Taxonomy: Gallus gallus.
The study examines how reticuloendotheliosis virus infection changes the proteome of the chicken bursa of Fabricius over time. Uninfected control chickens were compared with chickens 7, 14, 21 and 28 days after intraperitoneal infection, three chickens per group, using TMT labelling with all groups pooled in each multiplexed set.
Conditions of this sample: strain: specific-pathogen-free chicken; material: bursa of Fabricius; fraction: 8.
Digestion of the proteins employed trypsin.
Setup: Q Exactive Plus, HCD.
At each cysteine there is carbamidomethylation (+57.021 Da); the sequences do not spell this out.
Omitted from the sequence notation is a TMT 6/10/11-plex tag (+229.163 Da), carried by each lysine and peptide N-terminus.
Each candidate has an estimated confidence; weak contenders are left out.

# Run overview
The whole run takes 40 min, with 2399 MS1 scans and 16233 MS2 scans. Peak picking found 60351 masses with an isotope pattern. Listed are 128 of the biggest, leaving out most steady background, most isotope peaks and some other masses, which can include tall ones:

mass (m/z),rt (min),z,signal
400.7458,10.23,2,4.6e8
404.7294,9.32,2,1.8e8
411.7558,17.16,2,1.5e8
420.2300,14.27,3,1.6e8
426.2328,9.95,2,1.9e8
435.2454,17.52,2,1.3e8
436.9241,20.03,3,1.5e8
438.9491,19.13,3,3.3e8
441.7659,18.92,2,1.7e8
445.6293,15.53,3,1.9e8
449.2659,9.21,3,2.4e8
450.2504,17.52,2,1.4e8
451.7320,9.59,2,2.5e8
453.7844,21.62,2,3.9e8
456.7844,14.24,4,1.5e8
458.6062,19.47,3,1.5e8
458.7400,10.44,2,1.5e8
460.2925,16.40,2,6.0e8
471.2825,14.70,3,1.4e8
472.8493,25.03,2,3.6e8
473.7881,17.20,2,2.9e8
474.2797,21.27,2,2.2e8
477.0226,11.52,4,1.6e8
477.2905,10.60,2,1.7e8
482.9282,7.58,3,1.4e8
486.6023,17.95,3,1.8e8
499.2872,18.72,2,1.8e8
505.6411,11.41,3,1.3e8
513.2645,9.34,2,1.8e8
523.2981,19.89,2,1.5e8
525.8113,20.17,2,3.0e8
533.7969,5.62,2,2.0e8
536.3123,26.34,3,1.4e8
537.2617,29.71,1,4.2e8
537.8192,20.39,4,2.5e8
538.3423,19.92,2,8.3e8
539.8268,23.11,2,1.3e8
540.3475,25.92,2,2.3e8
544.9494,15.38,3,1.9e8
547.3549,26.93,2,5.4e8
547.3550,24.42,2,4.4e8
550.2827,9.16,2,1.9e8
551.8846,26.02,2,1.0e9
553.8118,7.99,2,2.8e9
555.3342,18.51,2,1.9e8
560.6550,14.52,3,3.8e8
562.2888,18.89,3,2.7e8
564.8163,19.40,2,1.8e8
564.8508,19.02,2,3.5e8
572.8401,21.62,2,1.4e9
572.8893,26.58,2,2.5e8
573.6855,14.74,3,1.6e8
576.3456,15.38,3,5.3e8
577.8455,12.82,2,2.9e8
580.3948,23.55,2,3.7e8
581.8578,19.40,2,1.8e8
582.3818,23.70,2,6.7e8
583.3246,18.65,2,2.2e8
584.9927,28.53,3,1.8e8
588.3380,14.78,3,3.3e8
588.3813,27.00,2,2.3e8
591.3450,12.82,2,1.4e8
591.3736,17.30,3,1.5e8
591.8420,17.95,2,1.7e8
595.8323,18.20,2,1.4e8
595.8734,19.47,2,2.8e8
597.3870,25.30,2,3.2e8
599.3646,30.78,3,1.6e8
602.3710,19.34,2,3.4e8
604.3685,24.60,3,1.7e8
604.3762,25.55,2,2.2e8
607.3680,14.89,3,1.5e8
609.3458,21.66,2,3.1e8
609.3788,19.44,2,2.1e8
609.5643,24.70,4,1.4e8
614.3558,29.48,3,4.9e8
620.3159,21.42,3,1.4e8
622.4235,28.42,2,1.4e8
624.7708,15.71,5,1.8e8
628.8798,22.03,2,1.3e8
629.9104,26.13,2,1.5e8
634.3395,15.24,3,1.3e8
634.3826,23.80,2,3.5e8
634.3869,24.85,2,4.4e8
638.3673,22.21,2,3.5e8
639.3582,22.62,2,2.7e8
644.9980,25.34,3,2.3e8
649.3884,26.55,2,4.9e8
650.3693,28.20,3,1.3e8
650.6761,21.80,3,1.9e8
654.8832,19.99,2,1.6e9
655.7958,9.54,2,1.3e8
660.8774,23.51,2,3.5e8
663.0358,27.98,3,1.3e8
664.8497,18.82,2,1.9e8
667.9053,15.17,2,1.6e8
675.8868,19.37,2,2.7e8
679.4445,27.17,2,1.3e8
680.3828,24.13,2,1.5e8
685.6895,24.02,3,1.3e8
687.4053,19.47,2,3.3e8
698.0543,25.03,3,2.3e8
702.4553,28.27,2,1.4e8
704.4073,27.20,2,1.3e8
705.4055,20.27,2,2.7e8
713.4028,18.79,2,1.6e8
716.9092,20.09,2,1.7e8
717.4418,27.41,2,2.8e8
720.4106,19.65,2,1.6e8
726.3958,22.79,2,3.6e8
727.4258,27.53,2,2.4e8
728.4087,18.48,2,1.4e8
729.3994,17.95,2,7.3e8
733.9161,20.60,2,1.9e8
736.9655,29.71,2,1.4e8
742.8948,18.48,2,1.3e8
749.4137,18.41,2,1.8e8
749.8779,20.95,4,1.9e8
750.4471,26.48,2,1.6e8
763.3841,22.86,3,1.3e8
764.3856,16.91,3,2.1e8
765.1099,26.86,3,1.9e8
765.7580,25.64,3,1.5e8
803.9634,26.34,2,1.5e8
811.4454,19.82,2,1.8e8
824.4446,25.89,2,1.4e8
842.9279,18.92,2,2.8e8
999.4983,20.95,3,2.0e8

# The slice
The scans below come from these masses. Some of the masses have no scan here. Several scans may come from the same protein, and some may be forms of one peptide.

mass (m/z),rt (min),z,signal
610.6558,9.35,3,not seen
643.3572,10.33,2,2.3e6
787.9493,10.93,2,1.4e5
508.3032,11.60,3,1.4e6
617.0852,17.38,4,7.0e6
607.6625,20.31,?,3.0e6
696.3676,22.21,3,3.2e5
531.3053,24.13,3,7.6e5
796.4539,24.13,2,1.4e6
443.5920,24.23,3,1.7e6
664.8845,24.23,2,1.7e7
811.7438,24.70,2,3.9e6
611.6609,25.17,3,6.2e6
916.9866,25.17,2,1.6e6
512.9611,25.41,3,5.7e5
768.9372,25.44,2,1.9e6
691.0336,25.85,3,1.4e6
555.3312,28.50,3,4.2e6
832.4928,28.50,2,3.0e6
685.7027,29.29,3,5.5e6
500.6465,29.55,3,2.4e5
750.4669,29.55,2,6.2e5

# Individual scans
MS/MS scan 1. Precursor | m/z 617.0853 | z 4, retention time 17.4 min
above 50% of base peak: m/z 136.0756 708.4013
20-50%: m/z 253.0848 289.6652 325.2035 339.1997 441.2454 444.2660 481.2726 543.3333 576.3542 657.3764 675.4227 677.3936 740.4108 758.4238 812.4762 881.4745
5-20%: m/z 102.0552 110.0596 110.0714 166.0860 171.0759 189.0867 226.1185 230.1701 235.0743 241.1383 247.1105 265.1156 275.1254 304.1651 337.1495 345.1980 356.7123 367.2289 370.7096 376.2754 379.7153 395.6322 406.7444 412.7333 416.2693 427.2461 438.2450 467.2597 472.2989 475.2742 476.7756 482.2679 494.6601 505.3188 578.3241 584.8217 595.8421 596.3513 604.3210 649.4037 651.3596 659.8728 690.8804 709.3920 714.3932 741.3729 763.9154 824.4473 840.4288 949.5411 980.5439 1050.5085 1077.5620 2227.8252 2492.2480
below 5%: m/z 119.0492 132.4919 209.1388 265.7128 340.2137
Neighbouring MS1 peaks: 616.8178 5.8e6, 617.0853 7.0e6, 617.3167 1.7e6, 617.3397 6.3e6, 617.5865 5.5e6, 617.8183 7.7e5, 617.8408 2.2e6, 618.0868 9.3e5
Plausible peptides:
* DVVNTYEPQLQHHVAEK (prob. 0.99)
From: UDP-N-acetylhexosamine pyrophosphorylase (UAP1, A0A8V0YK04)
Fragment assignments: {"376.2754": "y1 +K", "505.3188": "y2 +E", "576.3542": "y3 +A", "675.4227": "y4 +V", "812.4762": "y5 +H", "406.7444": "y5 2+", "949.5411": "y6 +H", "475.2742": "y6 2+", "595.8421": "y8 2+ +LQ", "659.8728": "y9 2+ +Q", "708.4013": "y10 2+ +P", "345.1980": "b1 +D", "444.2660": "b2 +V", "543.3333": "b3 +V", "657.3764": "b4 +N", "758.4238": "b5 +T", "651.3596": "y9-NH3 2+", "763.9154": "y11-H2O 2+", "740.4108": "b5-H2O", "416.2693": "a2", "226.1185": "PQ internal", "265.1156": "TY internal", "275.1254": "HH internal", "339.1997": "PQL internal", "467.2597": "PQLQ internal", "604.3210": "PQLQH internal", "102.0552": "immonium E", "110.0714": "immonium H", "136.0756": "immonium Y", "230.1701": "cleaved tag"}

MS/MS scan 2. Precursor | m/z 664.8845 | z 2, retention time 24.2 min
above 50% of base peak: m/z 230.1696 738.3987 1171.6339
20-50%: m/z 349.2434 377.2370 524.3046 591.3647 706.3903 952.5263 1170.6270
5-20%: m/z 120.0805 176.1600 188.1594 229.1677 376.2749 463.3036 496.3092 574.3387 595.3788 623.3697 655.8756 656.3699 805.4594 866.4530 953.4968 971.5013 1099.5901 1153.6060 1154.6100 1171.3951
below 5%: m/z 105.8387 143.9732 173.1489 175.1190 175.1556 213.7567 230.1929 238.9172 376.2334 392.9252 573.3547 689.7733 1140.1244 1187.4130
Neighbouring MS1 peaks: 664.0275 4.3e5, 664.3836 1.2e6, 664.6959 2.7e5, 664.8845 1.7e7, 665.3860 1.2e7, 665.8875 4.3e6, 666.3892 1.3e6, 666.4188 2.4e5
Plausible peptides:
* FFVDQSK (prob. 0.99)
From: Heat shock protein 75 kDa, mitochondrial (RCJMB04_2d7, Q5ZMF6)
Fragment assignments: {"376.2749": "y1 +K", "463.3036": "y2 +S", "591.3647": "y3 +Q", "706.3903": "y4 +D", "805.4594": "y5 +V", "952.5263": "y6 +F", "377.2370": "b1 +F", "524.3046": "b2 +F", "623.3697": "b3 +V", "738.3987": "b4 +D", "866.4530": "b5 +Q", "953.4968": "b6 +S", "573.3547": "y3-H2O", "574.3387": "y3-NH3", "349.2434": "a1", "496.3092": "a2", "595.3788": "a3", "655.8756": "p-H2O 2+", "656.3699": "p-NH3 2+", "120.0805": "immonium F", "230.1696": "cleaved tag"}

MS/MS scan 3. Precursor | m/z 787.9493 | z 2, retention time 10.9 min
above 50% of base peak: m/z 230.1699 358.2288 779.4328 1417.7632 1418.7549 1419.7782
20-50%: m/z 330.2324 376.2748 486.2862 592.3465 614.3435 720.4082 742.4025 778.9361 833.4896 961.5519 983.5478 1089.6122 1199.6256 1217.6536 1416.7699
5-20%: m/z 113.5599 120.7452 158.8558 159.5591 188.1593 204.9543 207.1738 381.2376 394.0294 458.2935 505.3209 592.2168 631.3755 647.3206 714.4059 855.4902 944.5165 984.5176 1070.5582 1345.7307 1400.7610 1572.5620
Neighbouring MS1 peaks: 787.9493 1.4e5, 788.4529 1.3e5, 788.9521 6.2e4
Plausible peptides:
* QQQQLQSEK (prob. 0.99)
From: ATP-dependent RNA helicase DHX29 (DHX29, A0A8V0YU49)
Fragment assignments: {"376.2748": "y1 +K", "505.3209": "y2 +E", "592.3465": "y3 +S", "720.4082": "y4 +Q", "833.4896": "y5 +L", "961.5519": "y6 +Q", "1089.6122": "y7 +Q", "1217.6536": "y8 +Q", "358.2288": "b1 +Q", "486.2862": "b2 +Q", "614.3435": "b3 +Q", "742.4025": "b4 +Q", "855.4902": "b5 +L", "983.5478": "b6 +Q", "1199.6256": "b8 +SE", "944.5165": "y6-NH3", "330.2324": "a1", "458.2935": "a2", "714.4059": "a4", "778.9361": "p-H2O 2+", "779.4328": "p-NH3 2+", "230.1699": "cleaved tag"}

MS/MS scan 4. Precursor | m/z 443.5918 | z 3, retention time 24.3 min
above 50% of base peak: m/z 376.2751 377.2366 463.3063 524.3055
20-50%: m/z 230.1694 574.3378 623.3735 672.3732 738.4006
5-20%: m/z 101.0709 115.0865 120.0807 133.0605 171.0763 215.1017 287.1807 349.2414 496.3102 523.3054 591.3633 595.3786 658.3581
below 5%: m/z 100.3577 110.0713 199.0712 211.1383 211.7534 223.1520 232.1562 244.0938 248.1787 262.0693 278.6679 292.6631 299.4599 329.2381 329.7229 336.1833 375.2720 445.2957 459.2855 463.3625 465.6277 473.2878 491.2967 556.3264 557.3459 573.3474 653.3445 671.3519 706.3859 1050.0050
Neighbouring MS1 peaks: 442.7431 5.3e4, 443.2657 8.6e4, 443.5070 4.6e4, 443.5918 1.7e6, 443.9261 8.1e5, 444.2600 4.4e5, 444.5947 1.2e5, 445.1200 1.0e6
Same neutral mass as scan 2, at another charge and at about the same time. Recurring here: that scan's b1, b2, b3, b4, y1, y2, y3 and y4.
Plausible peptides:
* FFVDQSK (prob. 0.99)
From: Heat shock protein 75 kDa, mitochondrial (RCJMB04_2d7, Q5ZMF6)
Fragment assignments: {"376.2751": "y1 +K", "463.3063": "y2 +S", "232.1562": "y2 2+", "591.3633": "y3 +Q", "706.3859": "y4 +D", "377.2366": "b1 +F", "524.3055": "b2 +F", "623.3735": "b3 +V", "738.4006": "b4 +D", "445.2957": "y2-H2O", "223.1520": "y2-H2O 2+", "574.3378": "y3-NH3", "287.1807": "y3-H2O 2+", "349.2414": "a1", "496.3102": "a2", "595.3786": "a3", "215.1017": "VD internal", "244.0938": "DQ internal", "101.0709": "immonium Q", "120.0807": "immonium F", "230.1694": "cleaved tag"}

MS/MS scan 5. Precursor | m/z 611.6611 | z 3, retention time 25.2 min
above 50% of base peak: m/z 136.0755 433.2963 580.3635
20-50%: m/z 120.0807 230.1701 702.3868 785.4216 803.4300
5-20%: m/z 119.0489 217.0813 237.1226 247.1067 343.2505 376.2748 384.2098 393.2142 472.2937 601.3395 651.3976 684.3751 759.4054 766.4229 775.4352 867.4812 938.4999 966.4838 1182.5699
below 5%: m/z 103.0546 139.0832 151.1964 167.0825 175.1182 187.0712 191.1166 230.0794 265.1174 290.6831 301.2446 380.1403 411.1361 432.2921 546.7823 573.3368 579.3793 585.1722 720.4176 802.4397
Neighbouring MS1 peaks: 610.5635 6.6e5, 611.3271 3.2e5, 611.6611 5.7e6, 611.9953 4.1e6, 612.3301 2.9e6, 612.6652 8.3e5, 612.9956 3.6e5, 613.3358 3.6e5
Plausible peptides:
* LEETTYTDAFGK (prob. 0.99)
From: ADP-sugar pyrophosphatase (NUDT5, A0A8V0XJL0)
Fragment assignments: {"376.2748": "y1 +K", "433.2963": "y2 +G", "580.3635": "y3 +F", "290.6831": "y3 2+", "651.3976": "y4 +A", "766.4229": "y5 +D", "867.4812": "y6 +T", "343.2505": "b1 +L", "472.2937": "b2 +E", "601.3395": "b3 +E", "702.3868": "b4 +T", "803.4300": "b5 +T", "966.4838": "b6 +Y", "1182.5699": "b8 +TD", "684.3751": "b4-H2O", "785.4216": "b5-H2O", "573.3368": "a3", "775.4352": "a5", "938.4999": "a6", "187.0712": "DA internal", "217.0813": "TD internal", "237.1226": "TY-CO internal", "247.1067": "TY-H2O internal", "265.1174": "TY internal", "380.1403": "YTD internal", "120.0807": "immonium F", "136.0755": "immonium Y", "230.1701": "cleaved tag"}

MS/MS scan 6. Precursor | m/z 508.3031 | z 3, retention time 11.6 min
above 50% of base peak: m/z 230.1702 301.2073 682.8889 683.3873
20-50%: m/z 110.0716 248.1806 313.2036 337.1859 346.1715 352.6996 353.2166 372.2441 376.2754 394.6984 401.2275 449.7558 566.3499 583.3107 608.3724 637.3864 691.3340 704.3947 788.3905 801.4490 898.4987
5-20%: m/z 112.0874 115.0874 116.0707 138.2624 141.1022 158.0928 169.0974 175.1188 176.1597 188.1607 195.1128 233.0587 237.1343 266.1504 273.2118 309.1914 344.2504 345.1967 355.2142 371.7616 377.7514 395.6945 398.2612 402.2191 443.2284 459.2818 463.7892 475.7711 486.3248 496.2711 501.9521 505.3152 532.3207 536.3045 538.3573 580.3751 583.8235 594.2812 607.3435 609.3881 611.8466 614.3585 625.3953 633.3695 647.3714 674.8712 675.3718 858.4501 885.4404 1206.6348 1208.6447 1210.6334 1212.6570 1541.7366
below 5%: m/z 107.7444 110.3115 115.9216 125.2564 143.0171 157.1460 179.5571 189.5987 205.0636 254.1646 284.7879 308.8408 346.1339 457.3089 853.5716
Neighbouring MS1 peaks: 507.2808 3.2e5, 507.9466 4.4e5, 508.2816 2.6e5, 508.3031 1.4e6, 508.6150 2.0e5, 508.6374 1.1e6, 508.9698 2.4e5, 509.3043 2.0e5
Plausible peptides:
* AAPRPPPACK (prob. 0.99)
From: ATP-dependent RNA helicase DHX29 (DHX29, A0A8V0YU49)
Fragment assignments: {"376.2754": "y1 +K", "536.3045": "y2 +C", "607.3435": "y3 +A", "704.3947": "y4 +P", "352.6996": "y4 2+", "801.4490": "y5 +P", "401.2275": "y5 2+", "898.4987": "y6 +P", "449.7558": "y6 2+", "611.8466": "y9 2+ +APR", "301.2073": "b1 +A", "372.2441": "b2 +A", "625.3953": "b4 +PR", "313.2036": "b4 2+", "608.3724": "b4-NH3", "353.2166": "b5-NH3 2+", "273.2118": "a1", "344.2504": "a2", "266.1504": "PPA internal", "112.0874": "immonium R-NH3", "230.1702": "cleaved tag"}

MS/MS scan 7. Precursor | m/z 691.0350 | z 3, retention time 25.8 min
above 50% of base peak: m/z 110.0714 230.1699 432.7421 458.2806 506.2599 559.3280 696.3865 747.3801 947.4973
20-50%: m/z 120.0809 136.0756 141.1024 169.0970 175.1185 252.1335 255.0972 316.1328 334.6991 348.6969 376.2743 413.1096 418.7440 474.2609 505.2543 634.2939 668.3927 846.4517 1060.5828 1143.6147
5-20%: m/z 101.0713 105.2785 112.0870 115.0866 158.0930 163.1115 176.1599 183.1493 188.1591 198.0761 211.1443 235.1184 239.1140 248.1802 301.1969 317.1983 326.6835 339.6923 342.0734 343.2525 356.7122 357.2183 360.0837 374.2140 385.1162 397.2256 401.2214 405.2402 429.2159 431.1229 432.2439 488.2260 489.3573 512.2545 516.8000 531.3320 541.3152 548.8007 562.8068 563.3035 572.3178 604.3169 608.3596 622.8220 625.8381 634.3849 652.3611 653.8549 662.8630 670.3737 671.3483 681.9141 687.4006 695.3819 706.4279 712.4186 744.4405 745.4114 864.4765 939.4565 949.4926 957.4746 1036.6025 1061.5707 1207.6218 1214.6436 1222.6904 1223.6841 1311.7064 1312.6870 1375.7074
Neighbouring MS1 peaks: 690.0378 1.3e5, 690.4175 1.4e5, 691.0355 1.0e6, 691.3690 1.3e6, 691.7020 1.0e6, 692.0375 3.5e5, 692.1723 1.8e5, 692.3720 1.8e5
Plausible peptides:
* LDTHPAM[Oxidation]ITVLEMGAAR (prob. 0.99)
From: Heat shock protein 75 kDa, mitochondrial (RCJMB04_2d7, Q5ZMF6)
Fragment assignments: {"175.1185": "y1 +R", "374.2140": "y4 +GAA", "505.2543": "y5 +M", "634.2939": "y6 +E", "747.3801": "y7 +L", "846.4517": "y8 +V", "947.4973": "y9 +T", "1060.5828": "y10 +I", "1207.6218": "y11 +M[Oxidation]", "604.3169": "y11 2+", "1375.7074": "y13 +PA", "343.2525": "b1 +L", "458.2806": "b2 +D", "559.3280": "b3 +T", "696.3865": "b4 +H", "348.6969": "b4 2+", "397.2256": "b5 2+ +P", "864.4765": "b6 +A", "432.7421": "b6 2+", "506.2599": "b7 2+ +M[Oxidation]", "562.8068": "b8 2+ +I", "662.8630": "b10 2+ +TV", "158.0930": "y1-NH3", "488.2260": "y5-NH3", "1143.6147": "y11-CH4SO", "1311.7064": "y13-CH4SO", "541.3152": "b3-H2O", "339.6923": "b4-H2O 2+", "653.8549": "b10-H2O 2+", "531.3320": "a3", "668.3927": "a4", "141.1024": "PA-CO internal", "169.0970": "PA internal", "235.1184": "HP internal", "239.1140": "TH internal", "316.1328": "PAM[Oxidation] internal", "429.2159": "PAM[Oxidation]I internal", "110.0714": "immonium H", "112.0870": "immonium R-NH3", "230.1699": "cleaved tag", "563.3035": "b8 2+ isotope"}

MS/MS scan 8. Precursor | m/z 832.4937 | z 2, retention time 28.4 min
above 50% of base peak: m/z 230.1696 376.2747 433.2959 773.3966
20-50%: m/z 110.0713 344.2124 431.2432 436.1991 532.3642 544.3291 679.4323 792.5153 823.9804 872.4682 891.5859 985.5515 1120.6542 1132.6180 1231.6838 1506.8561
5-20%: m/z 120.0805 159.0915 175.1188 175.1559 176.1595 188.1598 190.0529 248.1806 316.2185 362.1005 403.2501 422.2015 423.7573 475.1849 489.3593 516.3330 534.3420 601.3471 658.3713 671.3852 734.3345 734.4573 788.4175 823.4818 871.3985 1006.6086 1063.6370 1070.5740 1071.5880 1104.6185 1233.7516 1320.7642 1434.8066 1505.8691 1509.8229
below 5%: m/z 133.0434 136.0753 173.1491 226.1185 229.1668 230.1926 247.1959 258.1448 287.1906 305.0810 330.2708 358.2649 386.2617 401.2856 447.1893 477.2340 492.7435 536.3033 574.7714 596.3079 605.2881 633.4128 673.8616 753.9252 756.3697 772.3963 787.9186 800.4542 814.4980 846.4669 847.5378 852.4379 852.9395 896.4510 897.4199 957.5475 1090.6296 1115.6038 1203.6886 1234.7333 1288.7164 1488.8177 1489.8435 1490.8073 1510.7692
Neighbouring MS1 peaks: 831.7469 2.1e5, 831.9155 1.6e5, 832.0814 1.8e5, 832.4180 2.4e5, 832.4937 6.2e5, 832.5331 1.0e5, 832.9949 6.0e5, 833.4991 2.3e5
Plausible peptides:
* NSLGGDVLFVGK (prob. 0.99)
From: 5'-3' exoribonuclease 2 (XRN2, Q5ZIP4)
Fragment assignments: {"376.2747": "y1 +K", "433.2959": "y2 +G", "532.3642": "y3 +V", "679.4323": "y4 +F", "792.5153": "y5 +L", "891.5859": "y6 +V", "1006.6086": "y7 +D", "1063.6370": "y8 +G", "1120.6542": "y9 +G", "1320.7642": "y11 +SL", "344.2124": "b1 +N", "431.2432": "b2 +S", "544.3291": "b3 +L", "601.3471": "b4 +G", "658.3713": "b5 +G", "773.3966": "b6 +D", "872.4682": "b7 +V", "985.5515": "b8 +L", "1132.6180": "b9 +F", "1231.6838": "b10 +V", "1288.7164": "b11 +G", "358.2649": "y1-H2O", "756.3697": "b6-NH3", "316.2185": "a1", "403.2501": "a2", "516.3330": "a3", "1104.6185": "a9", "1203.6886": "a10", "823.4818": "p-H2O 2+", "823.9804": "p-NH3 2+", "258.1448": "SLG internal", "120.0805": "immonium F", "230.1696": "cleaved tag"}

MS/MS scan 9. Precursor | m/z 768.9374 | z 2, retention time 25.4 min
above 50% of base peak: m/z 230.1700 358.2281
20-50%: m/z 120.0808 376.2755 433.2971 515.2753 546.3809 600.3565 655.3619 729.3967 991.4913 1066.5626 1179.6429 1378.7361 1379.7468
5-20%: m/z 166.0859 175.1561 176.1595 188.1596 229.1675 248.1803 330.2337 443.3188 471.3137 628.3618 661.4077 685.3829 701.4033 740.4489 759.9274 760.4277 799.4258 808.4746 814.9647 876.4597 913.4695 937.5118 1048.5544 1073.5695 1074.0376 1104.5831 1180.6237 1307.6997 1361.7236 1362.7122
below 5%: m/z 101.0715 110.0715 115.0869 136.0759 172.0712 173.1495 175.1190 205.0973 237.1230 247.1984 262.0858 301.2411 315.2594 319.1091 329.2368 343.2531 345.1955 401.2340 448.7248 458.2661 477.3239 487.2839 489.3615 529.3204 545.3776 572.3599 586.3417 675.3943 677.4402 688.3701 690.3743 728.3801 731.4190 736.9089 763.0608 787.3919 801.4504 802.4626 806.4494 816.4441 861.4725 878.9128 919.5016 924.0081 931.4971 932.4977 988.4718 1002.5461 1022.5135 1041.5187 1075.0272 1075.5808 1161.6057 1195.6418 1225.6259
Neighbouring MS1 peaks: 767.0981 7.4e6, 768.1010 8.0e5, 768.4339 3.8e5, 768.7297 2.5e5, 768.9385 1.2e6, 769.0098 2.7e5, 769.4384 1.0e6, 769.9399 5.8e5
Plausible peptides:
* QIEEFDLGK (prob. 0.99)
From: Small ribosomal subunit protein uS9m (MRPS9, A0A8V0YCQ0)
Fragment assignments: {"376.2755": "y1 +K", "433.2971": "y2 +G", "546.3809": "y3 +L", "661.4077": "y4 +D", "808.4746": "y5 +F", "937.5118": "y6 +E", "1066.5626": "y7 +E", "1179.6429": "y8 +I", "358.2281": "b1 +Q", "471.3137": "b2 +I", "600.3565": "b3 +E", "729.3967": "b4 +E", "876.4597": "b5 +F", "991.4913": "b6 +D", "1104.5831": "b7 +L", "1161.6057": "b8 +G", "919.5016": "y6-H2O", "1048.5544": "y7-H2O", "330.2337": "a1", "443.3188": "a2", "572.3599": "a3", "701.4033": "a4", "759.9274": "p-H2O 2+", "760.4277": "p-NH3 2+", "101.0715": "immonium Q", "120.0808": "immonium F", "230.1700": "cleaved tag"}

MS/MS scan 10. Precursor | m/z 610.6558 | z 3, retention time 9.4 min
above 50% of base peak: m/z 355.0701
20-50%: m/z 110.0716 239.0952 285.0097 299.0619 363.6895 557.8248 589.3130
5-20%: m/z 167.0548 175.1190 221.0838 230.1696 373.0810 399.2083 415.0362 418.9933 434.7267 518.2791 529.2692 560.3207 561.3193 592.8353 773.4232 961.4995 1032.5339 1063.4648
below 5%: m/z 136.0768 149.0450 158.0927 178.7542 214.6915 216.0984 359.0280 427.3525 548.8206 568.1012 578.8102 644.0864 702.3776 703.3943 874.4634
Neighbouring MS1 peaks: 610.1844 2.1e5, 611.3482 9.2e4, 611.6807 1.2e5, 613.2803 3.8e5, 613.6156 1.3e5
Plausible peptides:
* GGSSAHAASTAAAATAAAR via the M+1 peak (prob. 0.99)
From: ATP-dependent RNA helicase DHX29 (DHX29, A0A8V0YU49)
Fragment assignments: {"175.1190": "y1 +R", "560.3207": "y6", "702.3776": "y8 +AA", "773.4232": "y9 +A", "874.4634": "y10 +T", "961.4995": "y11 +S", "1032.5339": "y12 +A", "518.2791": "b4", "589.3130": "b5 +A", "363.6895": "b6 2+ +H", "399.2083": "b7 2+ +A", "434.7267": "b8 2+ +A", "158.0927": "y1-NH3", "561.3193": "a5", "110.0716": "immonium H", "230.1696": "cleaved tag"}

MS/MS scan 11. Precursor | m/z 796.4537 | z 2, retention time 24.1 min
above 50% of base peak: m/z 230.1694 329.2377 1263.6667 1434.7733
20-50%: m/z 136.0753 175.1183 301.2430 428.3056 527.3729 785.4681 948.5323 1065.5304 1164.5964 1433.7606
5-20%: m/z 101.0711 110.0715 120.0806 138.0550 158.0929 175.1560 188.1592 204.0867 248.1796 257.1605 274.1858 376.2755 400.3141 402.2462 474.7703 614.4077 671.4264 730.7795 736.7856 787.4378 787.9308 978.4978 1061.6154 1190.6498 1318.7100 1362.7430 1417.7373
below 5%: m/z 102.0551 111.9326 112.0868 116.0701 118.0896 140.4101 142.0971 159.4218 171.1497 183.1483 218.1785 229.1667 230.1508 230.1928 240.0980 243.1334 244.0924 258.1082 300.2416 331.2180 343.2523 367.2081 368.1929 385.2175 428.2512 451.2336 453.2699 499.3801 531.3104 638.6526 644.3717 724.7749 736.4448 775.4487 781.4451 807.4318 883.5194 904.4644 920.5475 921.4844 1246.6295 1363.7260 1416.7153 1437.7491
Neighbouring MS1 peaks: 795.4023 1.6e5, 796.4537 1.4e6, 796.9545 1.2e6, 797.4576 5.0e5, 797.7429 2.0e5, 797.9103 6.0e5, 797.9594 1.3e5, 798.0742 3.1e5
Plausible peptides:
* VVVSGNYLEQVR (prob. 0.99)
From: Sperm associated antigen 5 (SPAG5, A0A8V1AGN1)
Fragment assignments: {"175.1183": "y1 +R", "274.1858": "y2 +V", "402.2462": "y3 +Q", "644.3717": "y5 +LE", "807.4318": "y6 +Y", "921.4844": "y7 +N", "978.4978": "y8 +G", "1065.5304": "y9 +S", "1164.5964": "y10 +V", "1263.6667": "y11 +V", "329.2377": "b1 +V", "428.3056": "b2 +V", "527.3729": "b3 +V", "614.4077": "b4 +S", "671.4264": "b5 +G", "785.4681": "b6 +N", "948.5323": "b7 +Y", "1061.6154": "b8 +L", "1190.6498": "b9 +E", "1318.7100": "b10 +Q", "158.0929": "y1-NH3", "257.1605": "y2-NH3", "385.2175": "y3-NH3", "1246.6295": "y11-NH3", "301.2430": "a1", "400.3141": "a2", "499.3801": "a3", "787.4378": "p-H2O 2+", "787.9308": "p-NH3 2+", "240.0980": "EQ-H2O internal", "243.1334": "LE internal", "258.1082": "EQ internal", "101.0711": "immonium Q", "102.0551": "immonium E", "112.0868": "immonium R-NH3", "136.0753": "immonium Y", "230.1694": "cleaved tag"}

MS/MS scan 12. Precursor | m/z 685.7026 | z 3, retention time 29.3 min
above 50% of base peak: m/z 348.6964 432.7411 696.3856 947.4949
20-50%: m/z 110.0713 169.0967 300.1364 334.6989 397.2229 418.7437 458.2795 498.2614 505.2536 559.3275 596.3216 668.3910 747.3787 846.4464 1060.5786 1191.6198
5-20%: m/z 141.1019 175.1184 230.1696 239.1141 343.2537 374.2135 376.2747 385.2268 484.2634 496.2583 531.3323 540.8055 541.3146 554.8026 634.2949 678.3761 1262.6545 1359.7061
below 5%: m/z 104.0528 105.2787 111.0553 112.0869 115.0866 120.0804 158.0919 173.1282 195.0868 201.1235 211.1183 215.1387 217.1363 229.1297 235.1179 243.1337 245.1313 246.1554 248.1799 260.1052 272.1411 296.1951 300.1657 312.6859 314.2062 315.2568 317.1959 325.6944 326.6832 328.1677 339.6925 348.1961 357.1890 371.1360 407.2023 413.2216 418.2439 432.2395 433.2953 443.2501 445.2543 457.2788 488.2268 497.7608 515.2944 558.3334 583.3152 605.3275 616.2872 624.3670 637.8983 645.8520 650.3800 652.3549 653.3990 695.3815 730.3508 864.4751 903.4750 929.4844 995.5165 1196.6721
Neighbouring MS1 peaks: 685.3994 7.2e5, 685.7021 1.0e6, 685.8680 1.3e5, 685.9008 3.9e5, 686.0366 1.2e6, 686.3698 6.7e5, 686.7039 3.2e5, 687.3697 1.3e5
Relative to scan 7, this peptide measures about 16.00 Da lighter. Shared peaks include that scan's y1, y4, y5, y6, y7, y8, y9 and y10. Shifted by that mass, divided by the ion's charge: that scan's b7 2+ to 498.2614, b8 2+ to 554.8026, y11 to 1191.6198, y13 to 1359.7061.
Plausible peptides:
* LDTHPAMITVLEMGAAR (prob. 0.99)
From: Heat shock protein 75 kDa, mitochondrial (RCJMB04_2d7, Q5ZMF6)
Fragment assignments: {"175.1184": "y1 +R", "246.1554": "y2 +A", "317.1959": "y3 +A", "374.2135": "y4 +G", "505.2536": "y5 +M", "634.2949": "y6 +E", "747.3787": "y7 +L", "846.4464": "y8 +V", "947.4949": "y9 +T", "1060.5786": "y10 +I", "1191.6198": "y11 +M", "1262.6545": "y12 +A", "1359.7061": "y13 +P", "343.2537": "b1 +L", "458.2795": "b2 +D", "559.3275": "b3 +T", "696.3856": "b4 +H", "348.6964": "b4 2+", "397.2229": "b5 2+ +P", "864.4751": "b6 +A", "432.7411": "b6 2+", "995.5165": "b7 +M", "498.2614": "b7 2+", "554.8026": "b8 2+ +I", "605.3275": "b9 2+ +T", "158.0919": "y1-NH3", "229.1297": "y2-NH3", "300.1657": "y3-NH3", "357.1890": "y4-NH3", "488.2268": "y5-NH3", "616.2872": "y6-H2O", "730.3508": "y7-NH3", "929.4844": "y9-H2O", "541.3146": "b3-H2O", "678.3761": "b4-H2O", "339.6925": "b4-H2O 2+", "645.8520": "b10-H2O 2+", "315.2568": "a1", "531.3323": "a3", "668.3910": "a4", "141.1019": "PA-CO internal", "169.0967": "PA internal", "173.1282": "TV-CO internal", "201.1235": "TV internal", "211.1183": "TH-CO internal", "215.1387": "IT internal", "217.1363": "MI-CO internal", "235.1179": "HP internal", "239.1141": "TH internal", "243.1337": "LE internal", "245.1313": "MI internal", "260.1052": "MGA internal", "296.1951": "ITV-H2O internal", "300.1364": "PAM internal", "314.2062": "ITV internal", "407.2023": "THPA internal", "413.2216": "PAMI internal", "443.2501": "TVLE internal", "104.0528": "immonium M", "110.0713": "immonium H", "112.0869": "immonium R-NH3", "230.1696": "cleaved tag"}

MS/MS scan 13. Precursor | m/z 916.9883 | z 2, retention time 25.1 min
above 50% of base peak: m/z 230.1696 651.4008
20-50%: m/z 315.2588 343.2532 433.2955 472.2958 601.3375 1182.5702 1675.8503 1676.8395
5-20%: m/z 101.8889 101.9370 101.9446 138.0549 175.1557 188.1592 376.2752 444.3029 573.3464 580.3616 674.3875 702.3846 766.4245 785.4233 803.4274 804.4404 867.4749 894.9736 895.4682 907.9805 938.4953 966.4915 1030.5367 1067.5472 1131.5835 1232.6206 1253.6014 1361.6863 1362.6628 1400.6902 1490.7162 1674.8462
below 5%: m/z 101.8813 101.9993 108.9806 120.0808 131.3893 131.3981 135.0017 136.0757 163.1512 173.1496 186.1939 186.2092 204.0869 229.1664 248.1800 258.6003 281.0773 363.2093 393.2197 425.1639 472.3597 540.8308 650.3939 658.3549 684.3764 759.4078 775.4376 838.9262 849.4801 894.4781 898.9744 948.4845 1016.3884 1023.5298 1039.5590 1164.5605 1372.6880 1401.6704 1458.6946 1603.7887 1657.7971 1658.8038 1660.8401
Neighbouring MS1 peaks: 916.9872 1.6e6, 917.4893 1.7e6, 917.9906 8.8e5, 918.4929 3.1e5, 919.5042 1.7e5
Same neutral mass as scan 5, in a different charge state and at about the same time. Recurring here: that scan's b6, b8, y1, y2, y3, y4, y5 and y6.
Plausible peptides:
* LEETTYTDAFGK (prob. 0.99)
From: ADP-sugar pyrophosphatase (NUDT5, A0A8V0XJL0)
Fragment assignments: {"376.2752": "y1 +K", "433.2955": "y2 +G", "580.3616": "y3 +F", "651.4008": "y4 +A", "766.4245": "y5 +D", "867.4749": "y6 +T", "1030.5367": "y7 +Y", "1131.5835": "y8 +T", "1232.6206": "y9 +T", "1361.6863": "y10 +E", "1490.7162": "y11 +E", "343.2532": "b1 +L", "472.2958": "b2 +E", "601.3375": "b3 +E", "702.3846": "b4 +T", "803.4274": "b5 +T", "966.4915": "b6 +Y", "1067.5472": "b7 +T", "1182.5702": "b8 +D", "1253.6014": "b9 +A", "684.3764": "b4-H2O", "785.4233": "b5-H2O", "948.4845": "b6-H2O", "1164.5605": "b8-H2O", "315.2588": "a1", "444.3029": "a2", "573.3464": "a3", "674.3875": "a4", "775.4376": "a5", "938.4953": "a6", "907.9805": "p-H2O 2+", "120.0808": "immonium F", "136.0757": "immonium Y", "230.1696": "cleaved tag"}

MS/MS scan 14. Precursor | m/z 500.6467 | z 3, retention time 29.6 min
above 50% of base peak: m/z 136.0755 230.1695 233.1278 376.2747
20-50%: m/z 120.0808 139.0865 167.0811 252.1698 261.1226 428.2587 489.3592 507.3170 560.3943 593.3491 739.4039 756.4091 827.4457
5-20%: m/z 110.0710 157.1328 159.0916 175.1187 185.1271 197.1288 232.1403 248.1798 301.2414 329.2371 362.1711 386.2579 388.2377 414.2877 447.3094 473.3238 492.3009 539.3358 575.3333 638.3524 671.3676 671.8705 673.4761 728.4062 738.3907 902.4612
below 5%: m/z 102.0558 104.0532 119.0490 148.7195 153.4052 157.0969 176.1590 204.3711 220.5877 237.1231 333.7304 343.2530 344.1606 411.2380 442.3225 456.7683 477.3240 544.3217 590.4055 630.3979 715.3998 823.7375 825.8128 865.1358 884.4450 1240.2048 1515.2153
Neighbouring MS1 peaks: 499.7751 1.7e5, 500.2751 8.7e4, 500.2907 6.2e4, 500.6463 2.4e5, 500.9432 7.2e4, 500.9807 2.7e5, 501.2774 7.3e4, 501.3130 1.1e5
Plausible peptides:
* VYTYALALK (prob. 0.99)
From: ADP-sugar pyrophosphatase (NUDT5, A0A8V0XJL0)
Fragment assignments: {"376.2747": "y1 +K", "489.3592": "y2 +L", "560.3943": "y3 +A", "673.4761": "y4 +L", "329.2371": "b1 +V", "492.3009": "b2 +Y", "593.3491": "b3 +T", "756.4091": "b4 +Y", "827.4457": "b5 +A", "575.3333": "b3-H2O", "738.3907": "b4-H2O", "301.2414": "a1", "136.0755": "immonium Y", "230.1695": "cleaved tag"}

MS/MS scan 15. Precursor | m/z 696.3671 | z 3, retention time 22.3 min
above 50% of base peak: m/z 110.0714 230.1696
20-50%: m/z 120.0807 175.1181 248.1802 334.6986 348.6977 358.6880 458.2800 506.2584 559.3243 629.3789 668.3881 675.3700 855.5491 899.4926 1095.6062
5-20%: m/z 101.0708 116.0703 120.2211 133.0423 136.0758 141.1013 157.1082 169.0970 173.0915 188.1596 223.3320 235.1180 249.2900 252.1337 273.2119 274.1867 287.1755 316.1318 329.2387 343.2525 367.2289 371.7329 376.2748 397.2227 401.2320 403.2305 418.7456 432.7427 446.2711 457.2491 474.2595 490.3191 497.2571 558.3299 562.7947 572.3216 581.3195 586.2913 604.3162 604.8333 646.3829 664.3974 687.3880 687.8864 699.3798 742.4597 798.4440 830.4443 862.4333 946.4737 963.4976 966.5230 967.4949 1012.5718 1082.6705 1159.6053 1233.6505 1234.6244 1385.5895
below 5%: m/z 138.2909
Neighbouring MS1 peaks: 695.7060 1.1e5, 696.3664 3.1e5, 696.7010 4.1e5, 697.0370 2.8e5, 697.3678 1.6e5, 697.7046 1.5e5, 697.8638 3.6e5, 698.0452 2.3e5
Compared with scan 7, the neutral mass is about 16.00 Da heavier. The peaks in common include that scan's b2, b3, b4 2+, b5 2+, b6 2+, b7 2+, b8 2+ and y1. Shifted by that mass: that scan's y8 to 862.4333, y9 to 963.4976.
Plausible peptides:
* LDTHPAM[Oxidation]ITVLEM[Oxidation]GAAR (prob. 0.99)
From: Heat shock protein 75 kDa, mitochondrial (RCJMB04_2d7, Q5ZMF6)
Fragment assignments: {"175.1181": "y1 +R", "862.4333": "y8", "963.4976": "y9 +T", "343.2525": "b1 +L", "458.2800": "b2 +D", "559.3243": "b3 +T", "348.6977": "b4 2+ +H", "397.2227": "b5 2+ +P", "432.7427": "b6 2+ +A", "506.2584": "b7 2+ +M[Oxidation]", "562.7947": "b8 2+ +I", "157.1082": "y1-H2O", "457.2491": "y5-CH4SO", "586.2913": "y6-CH4SO", "699.3798": "y7-CH4SO", "798.4440": "y8-CH4SO", "899.4926": "y9-CH4SO", "946.4737": "y9-NH3", "1012.5718": "y10-CH4SO", "1159.6053": "y11-CH4SO", "497.2571": "b7-H2O 2+", "604.3162": "b9-H2O 2+", "316.1318": "PAM[Oxidation] internal", "110.0714": "immonium H", "230.1696": "cleaved tag"}

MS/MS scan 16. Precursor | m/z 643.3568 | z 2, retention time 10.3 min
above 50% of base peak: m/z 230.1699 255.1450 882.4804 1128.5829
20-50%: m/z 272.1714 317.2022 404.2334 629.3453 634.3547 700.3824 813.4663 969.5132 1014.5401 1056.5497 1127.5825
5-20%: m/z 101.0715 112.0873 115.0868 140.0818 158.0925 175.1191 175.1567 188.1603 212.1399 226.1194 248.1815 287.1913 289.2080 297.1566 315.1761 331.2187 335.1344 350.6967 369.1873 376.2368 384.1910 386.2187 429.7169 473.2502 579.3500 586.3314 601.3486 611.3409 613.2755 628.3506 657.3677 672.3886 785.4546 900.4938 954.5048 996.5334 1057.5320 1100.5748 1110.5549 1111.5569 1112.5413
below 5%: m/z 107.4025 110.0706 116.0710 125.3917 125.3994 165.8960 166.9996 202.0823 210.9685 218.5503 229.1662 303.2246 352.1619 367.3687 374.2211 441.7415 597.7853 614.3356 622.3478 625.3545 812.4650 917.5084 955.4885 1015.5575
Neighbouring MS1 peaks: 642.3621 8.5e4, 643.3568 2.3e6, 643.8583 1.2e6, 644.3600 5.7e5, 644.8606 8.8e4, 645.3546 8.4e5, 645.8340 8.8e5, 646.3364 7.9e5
Plausible peptides:
* SSPQAISNPR (prob. 0.99)
From: 5'-3' exoribonuclease 2 (XRN2, Q5ZIP4)
Fragment assignments: {"175.1191": "y1 +R", "272.1714": "y2 +P", "386.2187": "y3 +N", "473.2502": "y4 +S", "586.3314": "y5 +I", "657.3677": "y6 +A", "882.4804": "y8 +PQ", "441.7415": "y8 2+", "969.5132": "y9 +S", "317.2022": "b1 +S", "404.2334": "b2 +S", "629.3453": "b4 +PQ", "700.3824": "b5 +A", "813.4663": "b6 +I", "900.4938": "b7 +S", "1014.5401": "b8 +N", "158.0925": "y1-NH3", "255.1450": "y2-NH3", "369.1873": "y3-NH3", "611.3409": "b4-H2O", "996.5334": "b8-H2O", "289.2080": "a1", "376.2368": "a2", "601.3486": "a4", "672.3886": "a5", "634.3547": "p-H2O 2+", "202.0823": "SN internal", "226.1194": "PQ internal", "297.1566": "PQA internal", "101.0715": "immonium Q", "112.0873": "immonium R-NH3", "230.1699": "cleaved tag"}

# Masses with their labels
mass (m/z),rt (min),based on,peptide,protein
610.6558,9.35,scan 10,GGSSAHAASTAAAATAAAR via the M+1 peak,DHX29
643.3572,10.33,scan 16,SSPQAISNPR,XRN2
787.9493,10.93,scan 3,QQQQLQSEK,DHX29
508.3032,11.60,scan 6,AAPRPPPACK,DHX29
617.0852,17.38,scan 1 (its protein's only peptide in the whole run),DVVNTYEPQLQHHVAEK,UAP1 (rests on one peptide)
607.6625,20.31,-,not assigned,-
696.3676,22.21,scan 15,LDTHPAM[Oxidation]ITVLEM[Oxidation]GAAR,"Heat shock protein 75 kDa, mitochondrial (Q5ZMF6)"
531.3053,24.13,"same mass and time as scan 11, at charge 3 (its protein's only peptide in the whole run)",VVVSGNYLEQVR,SPAG5 (rests on one peptide)
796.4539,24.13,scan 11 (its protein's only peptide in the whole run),VVVSGNYLEQVR,SPAG5 (rests on one peptide)
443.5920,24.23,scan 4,FFVDQSK,"Heat shock protein 75 kDa, mitochondrial (Q5ZMF6)"
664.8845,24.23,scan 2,FFVDQSK,"Heat shock protein 75 kDa, mitochondrial (Q5ZMF6)"
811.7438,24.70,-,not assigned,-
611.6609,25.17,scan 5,LEETTYTDAFGK,NUDT5
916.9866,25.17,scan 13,LEETTYTDAFGK,NUDT5
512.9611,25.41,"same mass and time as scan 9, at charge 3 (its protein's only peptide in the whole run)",QIEEFDLGK,MRPS9 (rests on one peptide)
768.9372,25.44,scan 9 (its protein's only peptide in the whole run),QIEEFDLGK,MRPS9 (rests on one peptide)
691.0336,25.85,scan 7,LDTHPAM[Oxidation]ITVLEMGAAR,"Heat shock protein 75 kDa, mitochondrial (Q5ZMF6)"
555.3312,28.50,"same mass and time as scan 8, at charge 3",NSLGGDVLFVGK,XRN2
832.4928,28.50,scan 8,NSLGGDVLFVGK,XRN2
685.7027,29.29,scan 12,LDTHPAMITVLEMGAAR,"Heat shock protein 75 kDa, mitochondrial (Q5ZMF6)"
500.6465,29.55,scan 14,VYTYALALK,NUDT5
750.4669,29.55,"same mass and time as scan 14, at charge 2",VYTYALALK,NUDT5

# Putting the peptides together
- Scans 2, 4, 7, 12 and 15: 2 peptides of Heat shock protein 75 kDa, mitochondrial (RCJMB04_2d7, Q5ZMF6). These scans cover residues 425-431 and 603-619 of its 704 residues.
- Scans 3, 6 and 10: 3 peptides of ATP-dependent RNA helicase DHX29 (DHX29, A0A8V0YU49). These scans cover residues 10-28, 51-60 and 506-514 of its 1372 residues.
- Scans 5, 13 and 14: 2 peptides of ADP-sugar pyrophosphatase (NUDT5, A0A8V0XJL0). These scans cover residues 31-42 and 198-206 of its 220 residues.
- Scans 8 and 16: 2 peptides of 5'-3' exoribonuclease 2 (XRN2, Q5ZIP4). These scans cover residues 447-456 and 676-687 of its 949 residues.